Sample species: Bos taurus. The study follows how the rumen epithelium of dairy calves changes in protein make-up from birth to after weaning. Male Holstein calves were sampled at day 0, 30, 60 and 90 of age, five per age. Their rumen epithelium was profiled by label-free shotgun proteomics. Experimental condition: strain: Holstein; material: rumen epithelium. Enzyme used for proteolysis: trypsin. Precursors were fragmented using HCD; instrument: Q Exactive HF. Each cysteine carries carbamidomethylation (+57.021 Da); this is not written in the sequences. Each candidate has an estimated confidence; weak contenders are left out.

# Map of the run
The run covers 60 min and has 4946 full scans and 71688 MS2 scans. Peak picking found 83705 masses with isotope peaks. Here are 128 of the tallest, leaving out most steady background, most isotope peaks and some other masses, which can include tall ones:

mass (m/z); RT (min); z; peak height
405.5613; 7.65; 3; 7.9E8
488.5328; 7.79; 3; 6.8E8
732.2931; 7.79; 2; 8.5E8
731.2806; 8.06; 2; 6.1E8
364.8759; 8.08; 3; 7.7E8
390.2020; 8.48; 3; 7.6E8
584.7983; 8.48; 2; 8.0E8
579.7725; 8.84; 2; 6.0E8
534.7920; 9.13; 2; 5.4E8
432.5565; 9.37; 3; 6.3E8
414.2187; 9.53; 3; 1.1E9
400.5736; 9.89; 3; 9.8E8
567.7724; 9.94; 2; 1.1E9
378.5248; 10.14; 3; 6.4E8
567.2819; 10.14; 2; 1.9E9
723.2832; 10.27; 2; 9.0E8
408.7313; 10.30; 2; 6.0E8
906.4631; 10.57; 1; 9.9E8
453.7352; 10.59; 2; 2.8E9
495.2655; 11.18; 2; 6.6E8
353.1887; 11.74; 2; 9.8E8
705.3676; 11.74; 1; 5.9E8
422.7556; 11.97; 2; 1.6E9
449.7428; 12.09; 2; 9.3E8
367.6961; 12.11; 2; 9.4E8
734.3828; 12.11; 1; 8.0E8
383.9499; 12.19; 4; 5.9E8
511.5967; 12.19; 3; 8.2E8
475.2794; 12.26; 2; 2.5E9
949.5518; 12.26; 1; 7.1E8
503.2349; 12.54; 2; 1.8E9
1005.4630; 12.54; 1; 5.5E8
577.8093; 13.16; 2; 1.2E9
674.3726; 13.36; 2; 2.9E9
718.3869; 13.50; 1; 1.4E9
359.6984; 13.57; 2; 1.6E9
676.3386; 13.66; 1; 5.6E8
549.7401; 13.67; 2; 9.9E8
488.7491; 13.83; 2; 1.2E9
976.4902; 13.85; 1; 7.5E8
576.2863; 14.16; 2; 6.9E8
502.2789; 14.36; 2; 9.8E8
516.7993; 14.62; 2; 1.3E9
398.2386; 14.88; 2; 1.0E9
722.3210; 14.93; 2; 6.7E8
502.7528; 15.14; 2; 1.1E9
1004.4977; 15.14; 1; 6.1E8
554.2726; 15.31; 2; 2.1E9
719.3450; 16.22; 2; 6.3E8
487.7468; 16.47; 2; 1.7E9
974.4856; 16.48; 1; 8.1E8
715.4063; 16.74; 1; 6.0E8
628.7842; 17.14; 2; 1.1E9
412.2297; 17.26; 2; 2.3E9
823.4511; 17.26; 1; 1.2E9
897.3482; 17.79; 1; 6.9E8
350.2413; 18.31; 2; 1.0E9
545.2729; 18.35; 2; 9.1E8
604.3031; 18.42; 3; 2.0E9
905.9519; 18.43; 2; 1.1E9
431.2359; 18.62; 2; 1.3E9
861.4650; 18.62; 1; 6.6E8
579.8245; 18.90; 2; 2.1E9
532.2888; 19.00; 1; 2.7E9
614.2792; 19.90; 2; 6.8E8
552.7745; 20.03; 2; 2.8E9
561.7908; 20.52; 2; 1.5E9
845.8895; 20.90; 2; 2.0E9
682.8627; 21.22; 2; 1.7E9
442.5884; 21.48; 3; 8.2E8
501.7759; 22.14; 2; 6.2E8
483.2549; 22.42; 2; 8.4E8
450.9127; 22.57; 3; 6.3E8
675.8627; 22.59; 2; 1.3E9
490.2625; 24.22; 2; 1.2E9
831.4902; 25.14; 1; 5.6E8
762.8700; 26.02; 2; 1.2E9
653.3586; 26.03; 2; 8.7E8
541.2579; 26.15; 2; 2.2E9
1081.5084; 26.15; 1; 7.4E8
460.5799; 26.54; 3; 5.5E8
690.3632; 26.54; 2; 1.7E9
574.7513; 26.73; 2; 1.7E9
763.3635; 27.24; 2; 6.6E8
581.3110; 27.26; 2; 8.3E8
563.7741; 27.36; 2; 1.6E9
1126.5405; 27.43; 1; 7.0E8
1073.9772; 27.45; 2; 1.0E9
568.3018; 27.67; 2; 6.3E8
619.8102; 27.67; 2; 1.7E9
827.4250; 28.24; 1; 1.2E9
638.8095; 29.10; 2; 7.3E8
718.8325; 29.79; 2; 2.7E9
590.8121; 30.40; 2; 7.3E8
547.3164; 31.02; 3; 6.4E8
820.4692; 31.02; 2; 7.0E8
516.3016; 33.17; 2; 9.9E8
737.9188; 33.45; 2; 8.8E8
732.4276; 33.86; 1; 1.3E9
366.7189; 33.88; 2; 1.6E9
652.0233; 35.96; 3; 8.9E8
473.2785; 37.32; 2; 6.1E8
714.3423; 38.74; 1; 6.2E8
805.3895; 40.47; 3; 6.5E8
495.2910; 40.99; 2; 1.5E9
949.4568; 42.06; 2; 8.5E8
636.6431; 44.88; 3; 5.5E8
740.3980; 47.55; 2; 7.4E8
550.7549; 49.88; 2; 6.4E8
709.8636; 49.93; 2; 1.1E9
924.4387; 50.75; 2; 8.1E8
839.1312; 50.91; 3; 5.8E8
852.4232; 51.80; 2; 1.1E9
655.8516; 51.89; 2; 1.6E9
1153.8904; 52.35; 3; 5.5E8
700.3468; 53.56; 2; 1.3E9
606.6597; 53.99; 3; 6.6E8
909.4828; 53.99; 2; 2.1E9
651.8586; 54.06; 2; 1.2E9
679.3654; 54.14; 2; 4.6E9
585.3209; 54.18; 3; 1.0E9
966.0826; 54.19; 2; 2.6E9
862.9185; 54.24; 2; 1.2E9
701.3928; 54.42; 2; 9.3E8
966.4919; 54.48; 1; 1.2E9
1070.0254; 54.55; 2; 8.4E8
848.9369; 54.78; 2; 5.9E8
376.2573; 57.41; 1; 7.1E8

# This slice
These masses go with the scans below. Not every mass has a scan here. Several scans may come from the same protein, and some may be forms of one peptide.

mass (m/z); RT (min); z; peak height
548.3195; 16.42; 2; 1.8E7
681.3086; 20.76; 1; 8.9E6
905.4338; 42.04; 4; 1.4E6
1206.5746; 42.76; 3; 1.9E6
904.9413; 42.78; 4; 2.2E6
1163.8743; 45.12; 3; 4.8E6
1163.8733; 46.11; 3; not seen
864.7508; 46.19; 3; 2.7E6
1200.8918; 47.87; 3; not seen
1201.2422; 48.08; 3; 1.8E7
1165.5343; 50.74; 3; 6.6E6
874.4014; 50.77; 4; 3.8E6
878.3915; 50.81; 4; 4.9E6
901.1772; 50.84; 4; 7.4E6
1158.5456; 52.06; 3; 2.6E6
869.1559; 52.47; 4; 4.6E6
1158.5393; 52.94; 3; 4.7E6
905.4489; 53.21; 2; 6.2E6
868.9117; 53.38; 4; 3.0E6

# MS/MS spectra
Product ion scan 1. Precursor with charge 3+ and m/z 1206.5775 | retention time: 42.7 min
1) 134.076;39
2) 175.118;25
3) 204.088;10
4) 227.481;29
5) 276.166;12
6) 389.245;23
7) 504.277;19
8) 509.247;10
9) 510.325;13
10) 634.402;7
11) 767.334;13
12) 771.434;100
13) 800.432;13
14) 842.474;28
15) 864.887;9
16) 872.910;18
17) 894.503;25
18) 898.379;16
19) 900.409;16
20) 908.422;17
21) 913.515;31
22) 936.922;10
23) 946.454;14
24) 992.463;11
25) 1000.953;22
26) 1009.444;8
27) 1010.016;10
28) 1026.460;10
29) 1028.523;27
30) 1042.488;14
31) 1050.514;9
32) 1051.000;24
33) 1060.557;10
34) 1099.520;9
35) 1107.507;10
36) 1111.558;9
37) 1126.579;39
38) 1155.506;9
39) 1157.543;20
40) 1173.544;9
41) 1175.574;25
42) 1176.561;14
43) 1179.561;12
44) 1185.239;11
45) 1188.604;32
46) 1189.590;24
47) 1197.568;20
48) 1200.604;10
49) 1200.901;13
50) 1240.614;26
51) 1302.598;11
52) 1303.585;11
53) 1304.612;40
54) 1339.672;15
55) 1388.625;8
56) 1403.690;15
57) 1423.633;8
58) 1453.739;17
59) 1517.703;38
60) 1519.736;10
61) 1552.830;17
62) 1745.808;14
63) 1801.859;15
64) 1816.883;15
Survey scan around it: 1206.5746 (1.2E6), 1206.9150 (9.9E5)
Assigned peaks:
175.118: y1
276.166: y2
389.245: y3
504.277: y4
771.434: y7
842.474: y8
913.515: y9
1028.523: y10
1175.574: y11
1304.612: y12
1403.690: y13
1517.703: y14
1801.859: y17
509.247: b4
767.334: b6
898.379: b7
1026.460: b8
1155.506: b9
1302.598: b10
872.910: b14++
908.422: b15++
936.922: b16++
1000.953: b17++
1050.514: b18++
1107.507: b19++
1423.633: b25++
1157.543: y11-H2O
1240.614: y12-CH4SO
1009.444: b8-NH3
992.463: b17-NH3++
Suggested sequence: KNHEEEMKEFSNQLAGQVNVEM(ox)DAAPAVDLTR isolated at M+1 0.99
Protein: KRT15 protein (KRT15, Q17QL7)

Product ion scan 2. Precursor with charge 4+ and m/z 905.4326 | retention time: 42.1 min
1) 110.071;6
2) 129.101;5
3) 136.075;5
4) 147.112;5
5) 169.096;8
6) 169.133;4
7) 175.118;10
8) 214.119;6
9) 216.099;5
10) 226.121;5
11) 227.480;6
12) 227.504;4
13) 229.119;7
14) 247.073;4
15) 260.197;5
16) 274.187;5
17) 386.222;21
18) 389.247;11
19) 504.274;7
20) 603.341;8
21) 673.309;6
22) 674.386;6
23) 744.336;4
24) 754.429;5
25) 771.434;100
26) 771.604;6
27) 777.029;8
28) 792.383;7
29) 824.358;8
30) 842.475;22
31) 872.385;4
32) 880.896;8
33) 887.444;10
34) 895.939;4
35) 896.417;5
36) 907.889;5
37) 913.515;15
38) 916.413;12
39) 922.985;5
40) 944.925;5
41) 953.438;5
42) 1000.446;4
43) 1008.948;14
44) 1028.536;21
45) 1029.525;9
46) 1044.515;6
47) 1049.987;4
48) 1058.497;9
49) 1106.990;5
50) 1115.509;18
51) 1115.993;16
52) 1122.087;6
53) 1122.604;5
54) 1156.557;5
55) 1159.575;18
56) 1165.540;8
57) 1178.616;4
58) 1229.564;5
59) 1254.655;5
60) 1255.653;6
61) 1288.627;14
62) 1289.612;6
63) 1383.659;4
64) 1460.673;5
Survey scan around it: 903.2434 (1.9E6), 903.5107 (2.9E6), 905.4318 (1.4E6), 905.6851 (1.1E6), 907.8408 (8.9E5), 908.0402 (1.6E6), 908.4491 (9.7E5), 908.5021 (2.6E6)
Assigned peaks:
175.118: y1
389.247: y3
504.274: y4
603.341: y5
674.386: y6
771.434: y7
386.222: y7++
842.475: y8
913.515: y9
1028.536: y10
1159.575: y11
1288.627: y12
824.358: b13++
880.896: b14++
916.413: b15++
944.925: b16++
1008.948: b17++
1058.497: b18++
1115.509: b19++
777.029: b20+++
1229.564: b21++
792.383: y15-NH3++
226.121: b2-NH3
872.385: b14-NH3++
907.889: b15-NH3++
1000.446: b17-NH3++
1049.987: b18-NH3++
1106.990: b19-NH3++
1156.557: b20-NH3++
169.096: internal AP
214.119: internal VN
229.119: internal VE
247.073: internal MD
110.071: immonium H
Suggested sequence: KNHEEEM(ox)KEFSNQLAGQVNVEMDAAPAVDLTR isolated at M+2 0.95
Protein: KRT15 protein (KRT15, Q17QL7)

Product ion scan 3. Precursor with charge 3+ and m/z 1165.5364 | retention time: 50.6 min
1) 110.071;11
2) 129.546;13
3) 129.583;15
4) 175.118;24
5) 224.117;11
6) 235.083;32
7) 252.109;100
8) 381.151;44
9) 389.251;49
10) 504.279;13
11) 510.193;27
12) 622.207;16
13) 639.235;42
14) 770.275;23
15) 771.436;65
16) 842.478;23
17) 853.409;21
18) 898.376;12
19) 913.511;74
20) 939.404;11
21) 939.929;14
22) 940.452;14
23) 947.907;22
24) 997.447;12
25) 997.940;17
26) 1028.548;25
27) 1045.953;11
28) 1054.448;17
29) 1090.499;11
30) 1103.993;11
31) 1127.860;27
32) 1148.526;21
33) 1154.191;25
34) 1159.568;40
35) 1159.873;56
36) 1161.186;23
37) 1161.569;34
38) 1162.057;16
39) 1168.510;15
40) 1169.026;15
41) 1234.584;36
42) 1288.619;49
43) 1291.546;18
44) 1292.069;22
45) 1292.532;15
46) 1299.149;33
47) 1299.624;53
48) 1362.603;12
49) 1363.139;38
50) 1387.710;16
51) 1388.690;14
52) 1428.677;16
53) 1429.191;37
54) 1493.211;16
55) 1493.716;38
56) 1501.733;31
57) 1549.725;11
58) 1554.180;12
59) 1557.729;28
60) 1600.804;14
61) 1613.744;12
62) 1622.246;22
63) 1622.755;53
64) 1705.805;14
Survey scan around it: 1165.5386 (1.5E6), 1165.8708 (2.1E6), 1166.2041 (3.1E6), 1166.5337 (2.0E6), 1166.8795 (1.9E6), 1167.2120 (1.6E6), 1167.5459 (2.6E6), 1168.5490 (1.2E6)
Assigned peaks:
175.118: y1
389.251: y3
504.279: y4
771.436: y7
842.478: y8
913.511: y9
1028.548: y10
1159.568: y11
1288.619: y12
1387.710: y13
1501.733: y14
1600.804: y15
1428.677: y26++
1493.211: y27++
1557.729: y28++
1622.246: y29++
252.109: b2
381.151: b3
510.193: b4
639.235: b5
770.275: b6
898.376: b7
947.907: b16++
997.447: b17++
1054.448: b18++
1103.993: b19++
1168.510: b20++
1291.546: b22++
1362.603: b24++
129.583: y2-H2O++
1613.744: y29-NH3++
235.083: b2-NH3
622.207: b5-NH3
939.404: b16-NH3++
1045.953: b18-NH3++
224.117: a2
1159.873: parent-NH3+++
110.071: immonium H
997.940: b17++ iso1
1429.191: y26++ iso1
1493.716: y27++ iso1
1622.755: y29++ iso1
Suggested sequence: NHEEEMKEFSNQLAGQVNVEMDAAPAVDLTR plus a sodium ion in place of a proton (+21.982 Da), site not determined 0.90
Protein: KRT15 protein (KRT15, Q17QL7)

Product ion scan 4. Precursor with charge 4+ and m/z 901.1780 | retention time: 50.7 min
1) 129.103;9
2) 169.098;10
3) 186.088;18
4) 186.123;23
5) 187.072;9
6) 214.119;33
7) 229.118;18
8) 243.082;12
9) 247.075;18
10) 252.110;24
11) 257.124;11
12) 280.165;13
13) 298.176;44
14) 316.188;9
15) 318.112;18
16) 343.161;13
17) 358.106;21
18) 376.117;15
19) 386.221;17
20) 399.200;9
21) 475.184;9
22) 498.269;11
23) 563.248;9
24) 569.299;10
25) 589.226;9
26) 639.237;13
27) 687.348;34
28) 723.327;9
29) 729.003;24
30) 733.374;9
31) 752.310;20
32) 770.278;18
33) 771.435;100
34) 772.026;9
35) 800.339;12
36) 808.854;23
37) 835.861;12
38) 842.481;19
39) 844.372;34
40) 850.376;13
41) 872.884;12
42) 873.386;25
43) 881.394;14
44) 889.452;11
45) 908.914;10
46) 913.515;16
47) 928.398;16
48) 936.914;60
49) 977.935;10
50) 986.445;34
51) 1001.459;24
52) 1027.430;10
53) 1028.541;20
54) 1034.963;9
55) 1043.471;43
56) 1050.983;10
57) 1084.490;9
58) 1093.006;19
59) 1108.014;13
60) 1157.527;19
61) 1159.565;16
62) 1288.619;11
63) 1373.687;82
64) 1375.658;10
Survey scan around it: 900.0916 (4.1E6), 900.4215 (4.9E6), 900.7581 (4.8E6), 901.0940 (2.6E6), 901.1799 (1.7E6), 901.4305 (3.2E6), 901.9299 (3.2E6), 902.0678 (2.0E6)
Assigned peaks:
771.435: y7
386.221: y7++
842.481: y8
913.515: y9
1028.541: y10
1159.565: y11
1288.619: y12
343.161: b8+++
873.386: b14++
908.914: b15++
1001.459: b17++
1050.983: b18++
1108.014: b19++
1157.527: b20++
772.026: b20+++
186.123: y3-H2O++
257.124: internal AGQ
318.112: internal MDA
358.106: internal EMD-H2O
376.117: internal EMD
399.200: internal GQVN
475.184: internal VEMD
Suggested sequence: KN(deam)HEEEMKEFSNQLAGQVNVEMDAAPAVDLTR 0.40 / KNHEEEMKEFSN(deam)QLAGQVNVEMDAAPAVDLTR 0.40 / KNHEEEMKEFSNQ(deam)LAGQVNVEMDAAPAVDLTR 0.05
Protein: KRT15 protein (KRT15, Q17QL7)

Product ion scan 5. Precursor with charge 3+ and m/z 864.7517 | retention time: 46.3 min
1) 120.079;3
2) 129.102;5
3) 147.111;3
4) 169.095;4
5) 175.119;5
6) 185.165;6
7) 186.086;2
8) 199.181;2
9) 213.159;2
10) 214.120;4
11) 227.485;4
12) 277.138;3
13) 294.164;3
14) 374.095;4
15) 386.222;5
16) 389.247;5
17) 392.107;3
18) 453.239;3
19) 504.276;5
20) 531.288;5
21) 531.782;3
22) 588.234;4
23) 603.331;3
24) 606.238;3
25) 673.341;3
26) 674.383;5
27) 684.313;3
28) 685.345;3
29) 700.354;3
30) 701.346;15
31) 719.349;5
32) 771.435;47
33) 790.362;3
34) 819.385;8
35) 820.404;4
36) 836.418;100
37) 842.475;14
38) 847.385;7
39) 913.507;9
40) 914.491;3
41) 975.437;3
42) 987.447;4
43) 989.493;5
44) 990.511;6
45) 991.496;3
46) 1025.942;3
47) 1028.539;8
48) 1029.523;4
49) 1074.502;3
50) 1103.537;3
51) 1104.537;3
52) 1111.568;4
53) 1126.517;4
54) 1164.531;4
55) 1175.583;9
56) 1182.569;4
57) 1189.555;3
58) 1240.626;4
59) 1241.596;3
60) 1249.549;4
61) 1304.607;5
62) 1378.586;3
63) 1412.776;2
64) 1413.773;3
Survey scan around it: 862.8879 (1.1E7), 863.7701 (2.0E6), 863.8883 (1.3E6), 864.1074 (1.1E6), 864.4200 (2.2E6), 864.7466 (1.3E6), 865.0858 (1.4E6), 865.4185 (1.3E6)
Assigned peaks:
175.119: y1
389.247: y3
504.276: y4
674.383: y6
771.435: y7
386.222: y7++
842.475: y8
913.507: y9
1028.539: y10
1175.583: y11
1304.607: y12
719.349: b6
790.362: b7
847.385: b8
975.437: b9
1074.502: b10
1111.568: y11-CH4SO
588.234: b5-H2O
120.079: immonium F
Suggested sequence: EFSNQLAGQVNVEM(ox)DAAPAVDLTR isolated at M+1 0.85 / EFSNQLAGQVN(deam)VEM(ox)DAAPAVDLTR 0.15
Protein: KRT15 protein (KRT15, Q17QL7)

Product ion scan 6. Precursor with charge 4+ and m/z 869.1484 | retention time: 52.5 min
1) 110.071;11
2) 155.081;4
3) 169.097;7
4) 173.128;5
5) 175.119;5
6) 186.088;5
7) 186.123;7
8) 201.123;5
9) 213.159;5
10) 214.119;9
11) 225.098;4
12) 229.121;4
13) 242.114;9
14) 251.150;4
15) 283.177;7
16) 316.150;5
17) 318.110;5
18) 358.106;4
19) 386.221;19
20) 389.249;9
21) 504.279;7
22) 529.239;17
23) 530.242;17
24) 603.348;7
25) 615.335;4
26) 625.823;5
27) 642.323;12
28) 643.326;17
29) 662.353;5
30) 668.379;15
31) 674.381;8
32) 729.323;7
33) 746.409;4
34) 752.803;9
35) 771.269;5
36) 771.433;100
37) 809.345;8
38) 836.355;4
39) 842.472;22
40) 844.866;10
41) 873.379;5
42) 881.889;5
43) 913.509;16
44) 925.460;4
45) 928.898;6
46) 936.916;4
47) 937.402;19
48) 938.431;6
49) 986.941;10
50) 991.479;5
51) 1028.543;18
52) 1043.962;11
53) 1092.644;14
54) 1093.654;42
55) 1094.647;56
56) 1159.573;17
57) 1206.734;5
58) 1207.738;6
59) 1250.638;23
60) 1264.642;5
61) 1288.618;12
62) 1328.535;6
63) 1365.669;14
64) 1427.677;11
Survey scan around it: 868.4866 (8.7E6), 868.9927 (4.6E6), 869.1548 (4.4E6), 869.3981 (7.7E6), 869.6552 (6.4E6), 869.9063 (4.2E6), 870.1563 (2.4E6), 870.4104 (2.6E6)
Against scan 3, this peptide measures about 21.02 Da lighter. Shared peaks include that scan's y3, y4, y7, y8, y9, y10, y11 and y12. Moved by the same mass, divided by the ion's charge: scan 3's b16++ to 937.402, b17++ to 986.941.
Assigned peaks:
175.119: y1
389.249: y3
504.279: y4
603.348: y5
674.381: y6
771.433: y7
386.221: y7++
842.472: y8
913.509: y9
1028.543: y10
1159.573: y11
1288.618: y12
771.269: b6
752.803: b12++
809.345: b13++
844.866: b14++
873.379: b15++
937.402: b16++
986.941: b17++
1043.962: b18++
729.323: b19+++
186.123: y3-H2O++
836.355: b14-NH3++
928.898: b16-NH3++
225.098: a2
169.097: internal AP
186.088: internal GQ
214.119: internal VN
318.110: internal MDA
110.071: immonium H
Suggested sequence: N(deam)HEEEMKEFSNQLAGQVNVEMDAAPAVDLTR 0.70 / NHEEEMKEFSN(deam)QLAGQVNVEMDAAPAVDLTR 0.15
Protein: KRT15 protein (KRT15, Q17QL7)

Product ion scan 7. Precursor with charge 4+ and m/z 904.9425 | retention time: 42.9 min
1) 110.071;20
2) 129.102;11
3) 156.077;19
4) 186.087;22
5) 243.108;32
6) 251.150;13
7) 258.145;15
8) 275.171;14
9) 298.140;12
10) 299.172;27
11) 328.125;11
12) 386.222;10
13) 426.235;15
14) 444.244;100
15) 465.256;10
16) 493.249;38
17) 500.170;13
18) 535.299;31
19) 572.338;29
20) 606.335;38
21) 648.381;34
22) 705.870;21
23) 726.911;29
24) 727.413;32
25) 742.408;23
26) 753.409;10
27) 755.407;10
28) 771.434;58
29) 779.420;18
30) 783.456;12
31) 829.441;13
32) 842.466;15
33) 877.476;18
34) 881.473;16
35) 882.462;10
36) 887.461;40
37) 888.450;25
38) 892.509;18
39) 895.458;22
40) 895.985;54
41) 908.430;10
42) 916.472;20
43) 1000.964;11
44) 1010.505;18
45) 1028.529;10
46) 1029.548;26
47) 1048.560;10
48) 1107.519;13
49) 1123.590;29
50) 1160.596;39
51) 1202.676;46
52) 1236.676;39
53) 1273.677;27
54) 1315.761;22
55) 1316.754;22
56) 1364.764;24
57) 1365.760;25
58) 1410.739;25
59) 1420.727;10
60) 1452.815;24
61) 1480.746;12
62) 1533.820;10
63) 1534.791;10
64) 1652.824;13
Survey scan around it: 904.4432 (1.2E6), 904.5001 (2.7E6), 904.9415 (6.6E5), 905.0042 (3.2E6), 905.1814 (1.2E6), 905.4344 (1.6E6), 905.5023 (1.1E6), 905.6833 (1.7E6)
Relative to scan 3, the neutral mass is about 122.15 Da heavier. Shared peaks include scan 3's y7, y8 and y10.
Assigned peaks:
771.434: y7
386.222: y7++
842.466: y8
1028.529: y10
908.430: b15++
1000.964: b17++
1107.519: b19++
110.071: immonium H
Suggested sequence: KNHEEEMKEFSNQLAGQVNVEM(ox)DAAPAVDLTR 0.60
Protein: KRT15 protein (KRT15, Q17QL7), if the peptide is right
Further peaks fit a co-eluting peptide: ANIVHLMLSSPEQIQK (2+, m/z 904.49): b2 186.087, y2 275.171, b3 299.172, b5 535.299, b6 648.381, y6 742.408, b7 779.420, y7 829.441, b8 892.509, y8 916.472, y10 1160.596, y11 1273.677, y12 1410.739, b13 1420.727, b14 1533.820

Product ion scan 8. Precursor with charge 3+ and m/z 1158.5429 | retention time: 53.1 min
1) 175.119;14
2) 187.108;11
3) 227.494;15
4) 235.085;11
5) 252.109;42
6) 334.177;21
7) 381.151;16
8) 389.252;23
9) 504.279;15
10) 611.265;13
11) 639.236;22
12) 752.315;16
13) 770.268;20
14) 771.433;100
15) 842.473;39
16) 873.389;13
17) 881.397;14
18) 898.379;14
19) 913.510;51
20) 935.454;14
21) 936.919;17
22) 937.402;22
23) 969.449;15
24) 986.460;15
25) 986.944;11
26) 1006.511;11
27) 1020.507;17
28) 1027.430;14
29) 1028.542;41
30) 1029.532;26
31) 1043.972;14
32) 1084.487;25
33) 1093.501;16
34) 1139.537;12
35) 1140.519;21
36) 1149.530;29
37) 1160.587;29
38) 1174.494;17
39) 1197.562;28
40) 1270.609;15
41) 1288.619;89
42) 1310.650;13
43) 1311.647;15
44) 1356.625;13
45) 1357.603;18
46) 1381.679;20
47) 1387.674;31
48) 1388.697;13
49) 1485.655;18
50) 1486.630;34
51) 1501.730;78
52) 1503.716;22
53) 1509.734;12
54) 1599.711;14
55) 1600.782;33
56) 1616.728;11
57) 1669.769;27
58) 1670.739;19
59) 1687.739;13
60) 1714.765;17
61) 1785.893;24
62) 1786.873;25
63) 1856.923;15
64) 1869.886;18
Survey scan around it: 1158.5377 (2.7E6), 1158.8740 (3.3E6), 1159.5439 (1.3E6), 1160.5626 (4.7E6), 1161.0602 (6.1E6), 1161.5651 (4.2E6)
Assigned peaks:
175.119: y1
389.252: y3
504.279: y4
771.433: y7
842.473: y8
913.510: y9
1028.542: y10
1288.619: y12
1387.674: y13
1501.730: y14
1600.782: y15
1786.873: y17
252.109: b2
381.151: b3
639.236: b5
770.268: b6
898.379: b7
1027.430: b8
1174.494: b9
752.315: b12++
1616.728: b13
1687.739: b14
937.402: b16++
986.944: b17++
1043.972: b18++
1093.501: b19++
1485.655: b27++
1599.711: b29++
1270.609: y12-H2O
235.085: b2-NH3
1670.739: b14-NH3
1084.487: b19-H2O++
Suggested sequence: NHEEEMKEFSNQLAGQ(deam)VNVEMDAAPAVDLTR 0.50 / NHEEEMKEFSNQLAGQVNVEMDAAPAVDLTR isolated at M+1 0.40
Protein: KRT15 protein (KRT15, Q17QL7)

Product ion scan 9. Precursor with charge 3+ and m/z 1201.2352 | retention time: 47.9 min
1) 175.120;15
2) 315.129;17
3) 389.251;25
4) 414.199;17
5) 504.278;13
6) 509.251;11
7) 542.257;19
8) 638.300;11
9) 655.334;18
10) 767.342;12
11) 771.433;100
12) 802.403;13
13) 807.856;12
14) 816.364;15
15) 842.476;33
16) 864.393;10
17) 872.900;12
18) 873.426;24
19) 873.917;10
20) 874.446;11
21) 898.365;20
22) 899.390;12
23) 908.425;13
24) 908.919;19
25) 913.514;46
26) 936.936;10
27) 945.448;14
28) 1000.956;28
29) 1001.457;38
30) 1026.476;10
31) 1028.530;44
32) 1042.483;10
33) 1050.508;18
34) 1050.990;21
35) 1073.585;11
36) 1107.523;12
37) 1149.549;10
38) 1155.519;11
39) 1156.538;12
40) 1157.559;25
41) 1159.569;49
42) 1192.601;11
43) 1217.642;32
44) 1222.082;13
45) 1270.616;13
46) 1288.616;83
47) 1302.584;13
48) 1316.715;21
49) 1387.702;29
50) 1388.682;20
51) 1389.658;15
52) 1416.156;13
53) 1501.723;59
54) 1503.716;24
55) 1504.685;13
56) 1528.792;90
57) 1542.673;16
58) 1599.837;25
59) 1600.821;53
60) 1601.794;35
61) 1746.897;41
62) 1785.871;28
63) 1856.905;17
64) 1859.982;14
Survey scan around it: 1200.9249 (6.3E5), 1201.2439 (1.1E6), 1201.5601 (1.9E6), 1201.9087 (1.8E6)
Assigned peaks:
175.120: y1
389.251: y3
504.278: y4
771.433: y7
842.476: y8
913.514: y9
1028.530: y10
1159.569: y11
1288.616: y12
1387.702: y13
1501.723: y14
1600.821: y15
1785.871: y17
1856.905: y18
509.251: b4
638.300: b5
767.342: b6
898.365: b7
1026.476: b8
1155.519: b9
1302.584: b10
816.364: b13++
872.900: b14++
908.425: b15++
936.936: b16++
1000.956: b17++
1050.508: b18++
1107.523: b19++
1270.616: y12-H2O
807.856: b13-NH3++
864.393: b14-NH3++
908.919: b15++ iso1
1001.457: b17++ iso1
Suggested sequence: KNHEEEMKEFSNQLAGQVNVEMDAAPAVDLTR isolated at M+1 0.45 / KNHEEEMKEFSNQLAGQ(deam)VNVEMDAAPAVDLTR 0.40
Protein: KRT15 protein (KRT15, Q17QL7), if the peptide is right

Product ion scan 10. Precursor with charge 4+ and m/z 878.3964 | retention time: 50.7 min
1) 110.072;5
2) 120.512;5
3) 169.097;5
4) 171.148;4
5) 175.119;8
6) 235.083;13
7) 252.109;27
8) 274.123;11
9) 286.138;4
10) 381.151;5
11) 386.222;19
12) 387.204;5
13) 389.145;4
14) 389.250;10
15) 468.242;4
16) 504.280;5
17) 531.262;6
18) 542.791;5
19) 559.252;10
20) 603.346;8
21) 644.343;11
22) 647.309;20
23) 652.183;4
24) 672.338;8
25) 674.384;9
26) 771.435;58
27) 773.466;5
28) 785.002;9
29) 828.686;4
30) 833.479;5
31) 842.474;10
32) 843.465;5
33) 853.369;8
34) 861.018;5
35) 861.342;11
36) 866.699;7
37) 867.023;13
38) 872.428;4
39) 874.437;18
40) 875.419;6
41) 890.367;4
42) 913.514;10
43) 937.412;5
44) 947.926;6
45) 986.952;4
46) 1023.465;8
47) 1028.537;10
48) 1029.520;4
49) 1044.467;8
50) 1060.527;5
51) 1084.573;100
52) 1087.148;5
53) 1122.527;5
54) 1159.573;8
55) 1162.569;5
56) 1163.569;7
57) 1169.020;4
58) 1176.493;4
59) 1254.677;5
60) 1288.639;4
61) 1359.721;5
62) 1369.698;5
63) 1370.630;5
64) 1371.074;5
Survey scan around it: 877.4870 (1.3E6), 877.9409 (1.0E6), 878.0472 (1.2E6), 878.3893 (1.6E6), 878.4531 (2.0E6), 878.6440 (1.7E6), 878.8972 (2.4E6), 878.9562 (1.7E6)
Assigned peaks:
175.119: y1
389.250: y3
504.280: y4
603.346: y5
674.384: y6
771.435: y7
386.222: y7++
842.474: y8
913.514: y9
1028.537: y10
1159.573: y11
1087.148: y29+++
252.109: b2
381.151: b3
1176.493: b20++
866.699: b22+++
890.367: b23+++
235.083: b2-NH3
286.138: internal AVD
110.072: immonium H
Suggested sequence: NHEEEMKEFSNQLAGQVNVEMDAAPAVDLTR plus a potassium ion in place of a proton (+37.956 Da), site not determined 0.40
Protein: KRT15 protein (KRT15, Q17QL7), if the peptide is right

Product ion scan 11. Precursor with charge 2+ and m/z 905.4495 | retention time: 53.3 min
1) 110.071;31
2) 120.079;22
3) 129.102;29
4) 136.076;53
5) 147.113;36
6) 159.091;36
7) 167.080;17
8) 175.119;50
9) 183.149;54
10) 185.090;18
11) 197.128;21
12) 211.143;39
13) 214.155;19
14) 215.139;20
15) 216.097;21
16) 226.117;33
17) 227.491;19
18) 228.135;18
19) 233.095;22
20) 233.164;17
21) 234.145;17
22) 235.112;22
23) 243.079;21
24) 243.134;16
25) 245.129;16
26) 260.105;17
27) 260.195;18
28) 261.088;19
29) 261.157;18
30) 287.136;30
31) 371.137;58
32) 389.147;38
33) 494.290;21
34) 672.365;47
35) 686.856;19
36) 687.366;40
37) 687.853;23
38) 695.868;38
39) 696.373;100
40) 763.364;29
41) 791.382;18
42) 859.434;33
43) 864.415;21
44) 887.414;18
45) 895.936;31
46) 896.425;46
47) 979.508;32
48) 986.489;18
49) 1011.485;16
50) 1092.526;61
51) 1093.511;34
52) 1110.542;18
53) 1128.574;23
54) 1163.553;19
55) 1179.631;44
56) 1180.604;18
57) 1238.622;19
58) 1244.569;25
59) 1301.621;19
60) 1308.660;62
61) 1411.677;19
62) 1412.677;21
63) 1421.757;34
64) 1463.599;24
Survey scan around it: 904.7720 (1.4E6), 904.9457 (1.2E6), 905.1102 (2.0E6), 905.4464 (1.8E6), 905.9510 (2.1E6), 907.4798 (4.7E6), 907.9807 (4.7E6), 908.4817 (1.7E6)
Assigned peaks:
147.113: y1
260.195: y2
494.290: y4
979.508: y8
1179.631: y10
1308.660: y11
1421.757: y12
261.088: b2
389.147: b3
129.102: y1-H2O
243.079: b2-H2O
371.137: b3-H2O
233.095: a2
136.076: immonium Y
Suggested sequence: EMQIESLNEELAYLK 0.99
Protein: KRT15 protein (KRT15, Q17QL7)

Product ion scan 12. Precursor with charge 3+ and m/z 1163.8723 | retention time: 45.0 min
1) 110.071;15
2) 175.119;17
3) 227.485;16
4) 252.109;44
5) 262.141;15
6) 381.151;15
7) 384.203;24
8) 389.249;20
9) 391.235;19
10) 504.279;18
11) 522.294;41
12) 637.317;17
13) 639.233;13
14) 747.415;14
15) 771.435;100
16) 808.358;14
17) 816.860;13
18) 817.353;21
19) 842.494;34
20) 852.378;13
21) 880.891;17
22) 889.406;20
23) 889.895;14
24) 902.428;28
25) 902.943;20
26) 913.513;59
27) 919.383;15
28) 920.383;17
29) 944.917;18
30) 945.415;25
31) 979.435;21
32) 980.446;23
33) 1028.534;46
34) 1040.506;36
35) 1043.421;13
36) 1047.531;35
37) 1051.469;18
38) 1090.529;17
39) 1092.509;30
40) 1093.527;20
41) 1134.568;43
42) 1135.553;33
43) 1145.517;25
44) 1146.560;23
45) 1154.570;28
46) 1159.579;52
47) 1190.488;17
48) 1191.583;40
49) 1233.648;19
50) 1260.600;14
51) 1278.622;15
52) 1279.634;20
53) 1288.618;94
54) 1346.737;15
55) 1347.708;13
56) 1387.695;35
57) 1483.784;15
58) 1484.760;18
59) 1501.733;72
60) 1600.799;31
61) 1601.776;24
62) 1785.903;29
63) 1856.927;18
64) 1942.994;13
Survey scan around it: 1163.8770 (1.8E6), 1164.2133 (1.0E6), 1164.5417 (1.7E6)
Assigned peaks:
175.119: y1
389.249: y3
504.279: y4
771.435: y7
913.513: y9
1028.534: y10
1159.579: y11
1288.618: y12
1387.695: y13
1501.733: y14
1600.799: y15
1785.903: y17
1856.927: y18
252.109: b2
381.151: b3
639.233: b5
1043.421: b8
1190.488: b9
816.860: b13++
852.378: b14++
880.891: b15++
944.917: b16++
1051.469: b18++
1279.634: y24-NH3++
110.071: immonium H
945.415: b16++ iso1
Suggested sequence: NHEEEM(ox)KEFSNQLAGQVNVEMDAAPAVDLTR isolated at M+1 0.99
Protein: KRT15 protein (KRT15, Q17QL7)

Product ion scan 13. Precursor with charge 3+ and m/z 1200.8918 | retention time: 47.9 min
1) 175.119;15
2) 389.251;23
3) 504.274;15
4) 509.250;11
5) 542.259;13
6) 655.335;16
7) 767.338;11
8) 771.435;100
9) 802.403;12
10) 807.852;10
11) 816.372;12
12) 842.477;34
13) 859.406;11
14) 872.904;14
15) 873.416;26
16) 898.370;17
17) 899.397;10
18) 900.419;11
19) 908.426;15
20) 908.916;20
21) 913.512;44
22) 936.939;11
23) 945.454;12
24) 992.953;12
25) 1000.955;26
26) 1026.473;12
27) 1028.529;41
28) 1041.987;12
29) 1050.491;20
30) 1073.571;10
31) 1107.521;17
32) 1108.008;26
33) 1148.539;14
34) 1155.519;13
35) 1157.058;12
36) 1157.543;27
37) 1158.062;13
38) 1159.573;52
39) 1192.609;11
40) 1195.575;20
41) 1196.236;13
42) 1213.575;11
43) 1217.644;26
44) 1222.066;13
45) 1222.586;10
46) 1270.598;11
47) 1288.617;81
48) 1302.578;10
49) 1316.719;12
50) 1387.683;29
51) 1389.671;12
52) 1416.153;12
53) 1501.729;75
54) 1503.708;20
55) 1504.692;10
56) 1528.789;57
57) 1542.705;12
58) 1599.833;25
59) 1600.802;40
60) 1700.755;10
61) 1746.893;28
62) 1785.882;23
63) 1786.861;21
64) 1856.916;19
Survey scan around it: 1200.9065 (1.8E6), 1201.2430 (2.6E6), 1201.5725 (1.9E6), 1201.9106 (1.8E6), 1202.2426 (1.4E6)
Against scan 3, the neutral mass is about 106.07 Da heavier. Recurring here: that scan's y8, y9, y10, y11, y12, y13, y14 and y15. Shifted by that mass, divided by the ion's charge: that scan's b16++ to 1000.955 (b17++ here), b17++ to 1050.491 (b18++ here).
Assigned peaks:
175.119: y1
389.251: y3
504.274: y4
771.435: y7
842.477: y8
913.512: y9
1028.529: y10
1159.573: y11
1288.617: y12
1387.683: y13
1501.729: y14
1600.802: y15
1785.882: y17
1856.916: y18
509.250: b4
767.338: b6
898.370: b7
1026.473: b8
1155.519: b9
1302.578: b10
816.372: b13++
872.904: b14++
908.426: b15++
936.939: b16++
1000.955: b17++
1050.491: b18++
1107.521: b19++
1157.058: b20++
1270.598: y12-H2O
807.852: b13-NH3++
899.397: b15-H2O++
1041.987: b18-NH3++
1148.539: b20-NH3++
Suggested sequence: KNHEEEMKEFSNQLAGQVNVEMDAAPAVDLTR 0.90
Protein: KRT15 protein (KRT15, Q17QL7)

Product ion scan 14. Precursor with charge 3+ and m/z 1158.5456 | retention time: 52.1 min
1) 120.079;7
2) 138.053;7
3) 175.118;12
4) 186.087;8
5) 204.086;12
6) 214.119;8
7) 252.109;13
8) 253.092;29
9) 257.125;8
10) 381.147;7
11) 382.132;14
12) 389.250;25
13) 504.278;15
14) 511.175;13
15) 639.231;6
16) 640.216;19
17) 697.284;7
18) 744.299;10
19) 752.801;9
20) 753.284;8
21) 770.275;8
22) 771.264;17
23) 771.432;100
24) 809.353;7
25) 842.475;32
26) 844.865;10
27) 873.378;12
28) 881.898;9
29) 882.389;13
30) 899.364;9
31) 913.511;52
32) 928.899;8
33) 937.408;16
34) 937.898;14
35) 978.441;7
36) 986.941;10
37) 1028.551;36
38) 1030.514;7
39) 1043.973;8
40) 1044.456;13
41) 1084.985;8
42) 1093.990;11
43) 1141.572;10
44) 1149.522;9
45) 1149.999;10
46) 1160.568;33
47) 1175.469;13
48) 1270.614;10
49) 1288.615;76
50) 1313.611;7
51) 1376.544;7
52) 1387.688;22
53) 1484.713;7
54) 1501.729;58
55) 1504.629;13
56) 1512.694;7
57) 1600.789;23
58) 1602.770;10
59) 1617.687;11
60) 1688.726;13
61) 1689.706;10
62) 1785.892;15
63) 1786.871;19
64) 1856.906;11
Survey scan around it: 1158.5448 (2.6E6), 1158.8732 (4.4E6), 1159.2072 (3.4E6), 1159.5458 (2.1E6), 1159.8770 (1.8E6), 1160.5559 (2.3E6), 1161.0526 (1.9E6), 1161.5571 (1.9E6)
Against scan 3, the neutral mass is about 20.97 Da lighter. The peaks in common include that scan's y7, y8, y9, y10, y12, y13, y14 and y15. Shifted by that mass, divided by the ion's charge: that scan's b16++ to 937.408, b17++ to 986.941, b18++ to 1043.973.
Assigned peaks:
175.118: y1
389.250: y3
504.278: y4
771.432: y7
842.475: y8
913.511: y9
1028.551: y10
1288.615: y12
1387.688: y13
1501.729: y14
1600.789: y15
1785.892: y17
1856.906: y18
253.092: b2
382.132: b3
511.175: b4
640.216: b5
771.264: b6
899.364: b7
1175.469: b9
1376.544: b11
1504.629: b12
752.801: b12++
1617.687: b13
809.353: b13++
1688.726: b14
844.865: b14++
873.378: b15++
937.408: b16++
986.941: b17++
1043.973: b18++
1141.572: y11-H2O
1270.614: y12-H2O
1484.713: y14-NH3
1602.770: y29-NH3++
744.299: b12-NH3++
928.899: b16-NH3++
978.441: b17-NH3++
1084.985: b19-NH3++
1149.522: b20-NH3++
186.087: internal GQ
214.119: internal VN
257.125: internal AGQ
120.079: immonium F
Suggested sequence: N(deam)HEEEMKEFSNQLAGQVNVEMDAAPAVDLTR 0.80
Protein: KRT15 protein (KRT15, Q17QL7), if the peptide is right

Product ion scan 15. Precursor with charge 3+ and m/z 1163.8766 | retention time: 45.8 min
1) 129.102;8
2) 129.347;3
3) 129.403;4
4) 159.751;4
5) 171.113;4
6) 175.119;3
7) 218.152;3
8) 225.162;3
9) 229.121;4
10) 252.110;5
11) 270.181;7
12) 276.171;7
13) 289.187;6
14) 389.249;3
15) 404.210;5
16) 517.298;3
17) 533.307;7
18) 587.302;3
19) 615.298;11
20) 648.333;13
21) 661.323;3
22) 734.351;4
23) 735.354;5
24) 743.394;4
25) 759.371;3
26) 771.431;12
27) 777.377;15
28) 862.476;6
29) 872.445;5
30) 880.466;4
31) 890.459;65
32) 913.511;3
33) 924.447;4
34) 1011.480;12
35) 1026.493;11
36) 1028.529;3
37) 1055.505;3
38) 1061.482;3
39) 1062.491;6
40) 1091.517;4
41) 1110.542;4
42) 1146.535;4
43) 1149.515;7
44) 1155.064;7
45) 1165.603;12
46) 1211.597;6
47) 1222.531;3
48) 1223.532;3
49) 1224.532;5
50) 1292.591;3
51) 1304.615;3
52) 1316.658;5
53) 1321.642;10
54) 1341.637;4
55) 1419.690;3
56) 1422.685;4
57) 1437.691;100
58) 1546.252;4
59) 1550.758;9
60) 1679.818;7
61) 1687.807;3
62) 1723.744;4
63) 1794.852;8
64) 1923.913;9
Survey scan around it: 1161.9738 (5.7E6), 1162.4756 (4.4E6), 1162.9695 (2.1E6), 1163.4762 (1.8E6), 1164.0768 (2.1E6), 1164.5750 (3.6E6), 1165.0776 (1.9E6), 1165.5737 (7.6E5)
Assigned peaks:
175.119: y1
276.171: y2
389.249: y3
771.431: y7
913.511: y9
1028.529: y10
1304.615: y12
759.371: y14++
1687.807: y30++
252.110: b2
1546.252: y28-NH3++
1222.531: b21-NH3++
Suggested sequence: NHEEEMKEFSNQLAGQVNVEM(ox)DAAPAVDLTR isolated at M+1 0.80
Protein: KRT15 protein (KRT15, Q17QL7), if the peptide is right

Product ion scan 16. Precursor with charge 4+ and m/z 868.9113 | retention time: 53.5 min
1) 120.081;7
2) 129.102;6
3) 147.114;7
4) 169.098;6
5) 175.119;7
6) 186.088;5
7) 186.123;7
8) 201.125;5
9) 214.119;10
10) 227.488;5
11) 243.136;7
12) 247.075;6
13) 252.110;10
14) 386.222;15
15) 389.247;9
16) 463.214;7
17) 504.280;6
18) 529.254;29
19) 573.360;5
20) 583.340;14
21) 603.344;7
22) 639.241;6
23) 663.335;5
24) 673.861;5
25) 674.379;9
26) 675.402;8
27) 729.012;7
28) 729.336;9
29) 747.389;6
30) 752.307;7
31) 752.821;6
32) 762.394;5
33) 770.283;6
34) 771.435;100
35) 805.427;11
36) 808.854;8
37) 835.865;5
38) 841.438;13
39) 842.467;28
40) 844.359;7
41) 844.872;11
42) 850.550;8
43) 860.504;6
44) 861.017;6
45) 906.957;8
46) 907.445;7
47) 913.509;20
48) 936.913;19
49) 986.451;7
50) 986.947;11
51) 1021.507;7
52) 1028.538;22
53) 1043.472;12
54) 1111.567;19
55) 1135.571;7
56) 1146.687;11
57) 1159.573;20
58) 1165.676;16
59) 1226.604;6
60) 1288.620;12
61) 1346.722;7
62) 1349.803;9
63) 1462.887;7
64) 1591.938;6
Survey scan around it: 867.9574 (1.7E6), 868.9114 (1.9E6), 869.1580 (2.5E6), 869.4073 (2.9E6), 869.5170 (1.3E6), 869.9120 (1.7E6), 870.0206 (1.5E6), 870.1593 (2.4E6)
Compared with scan 3, this peptide measures about 21.97 Da lighter. The peaks in common include scan 3's y3, y4, y7, y8, y9, y10, y11 and y12. Shifted by that mass, divided by the ion's charge: that scan's b16++ to 936.913, b17++ to 986.451, b18++ to 1043.472.
Assigned peaks:
175.119: y1
389.247: y3
504.280: y4
603.344: y5
674.379: y6
771.435: y7
386.222: y7++
842.467: y8
913.509: y9
1028.538: y10
1159.573: y11
1288.620: y12
252.110: b2
639.241: b5
770.283: b6
752.307: b12++
808.854: b13++
844.359: b14++
936.913: b16++
986.451: b17++
1043.472: b18++
729.012: b19+++
186.123: y3-H2O++
835.865: b14-NH3++
169.098: internal AP
186.088: internal GQ
214.119: internal VN
247.075: internal MD
120.081: immonium F
986.947: b17++ iso1
Suggested sequence: NHEEEMKEFSNQLAGQVNVEMDAAPAVDLTR 0.99
Protein: KRT15 protein (KRT15, Q17QL7)

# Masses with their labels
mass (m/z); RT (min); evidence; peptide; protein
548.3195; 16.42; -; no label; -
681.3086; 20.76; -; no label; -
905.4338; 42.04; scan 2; KNHEEEM(ox)KEFSNQLAGQVNVEMDAAPAVDLTR isolated at M+2; KRT15
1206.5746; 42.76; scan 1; KNHEEEMKEFSNQLAGQVNVEM(ox)DAAPAVDLTR isolated at M+1; KRT15
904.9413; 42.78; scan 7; KNHEEEMKEFSNQLAGQVNVEM(ox)DAAPAVDLTR (uncertain); KRT15, if the peptide is right
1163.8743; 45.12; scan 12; NHEEEM(ox)KEFSNQLAGQVNVEMDAAPAVDLTR isolated at M+1; KRT15
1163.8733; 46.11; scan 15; NHEEEMKEFSNQLAGQVNVEM(ox)DAAPAVDLTR isolated at M+1 (uncertain); KRT15, if the peptide is right
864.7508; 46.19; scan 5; EFSNQLAGQVNVEM(ox)DAAPAVDLTR isolated at M+1; KRT15
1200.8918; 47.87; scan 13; KNHEEEMKEFSNQLAGQVNVEMDAAPAVDLTR; KRT15
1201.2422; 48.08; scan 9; KNHEEEMKEFSNQLAGQVNVEMDAAPAVDLTR isolated at M+1 (only a guess); KRT15, if the peptide is right
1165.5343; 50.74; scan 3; NHEEEMKEFSNQLAGQVNVEMDAAPAVDLTR, carrying a sodium ion in place of a proton (+21.982 Da) at an undetermined site; KRT15
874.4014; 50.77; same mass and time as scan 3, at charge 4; NHEEEMKEFSNQLAGQVNVEMDAAPAVDLTR and a sodium ion in place of a proton (+21.982 Da), position not fixed by the fragments; KRT15
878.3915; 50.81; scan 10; NHEEEMKEFSNQLAGQVNVEMDAAPAVDLTR with a potassium ion in place of a proton (+37.956 Da); the site is not settled (only a guess); KRT15, if the peptide is right
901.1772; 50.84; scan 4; KN(deam)HEEEMKEFSNQLAGQVNVEMDAAPAVDLTR (site uncertain); KRT15
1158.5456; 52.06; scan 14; N(deam)HEEEMKEFSNQLAGQVNVEMDAAPAVDLTR (uncertain); KRT15, if the peptide is right
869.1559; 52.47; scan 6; N(deam)HEEEMKEFSNQLAGQVNVEMDAAPAVDLTR (site uncertain); KRT15
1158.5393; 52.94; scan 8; NHEEEMKEFSNQLAGQ(deam)VNVEMDAAPAVDLTR (uncertain); KRT15
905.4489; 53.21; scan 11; EMQIESLNEELAYLK; KRT15
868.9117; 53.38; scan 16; NHEEEMKEFSNQLAGQVNVEMDAAPAVDLTR; KRT15

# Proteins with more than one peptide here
- Scans 1, 2, 3, 4, 5, 6, 8, 11, 12, 13 and 16: 4 peptides of KRT15 protein (KRT15, Q17QL7). These scans cover residues 225-271 of its 453 residues. Scans 7, 9, 10, 14 and 15 may belong here too.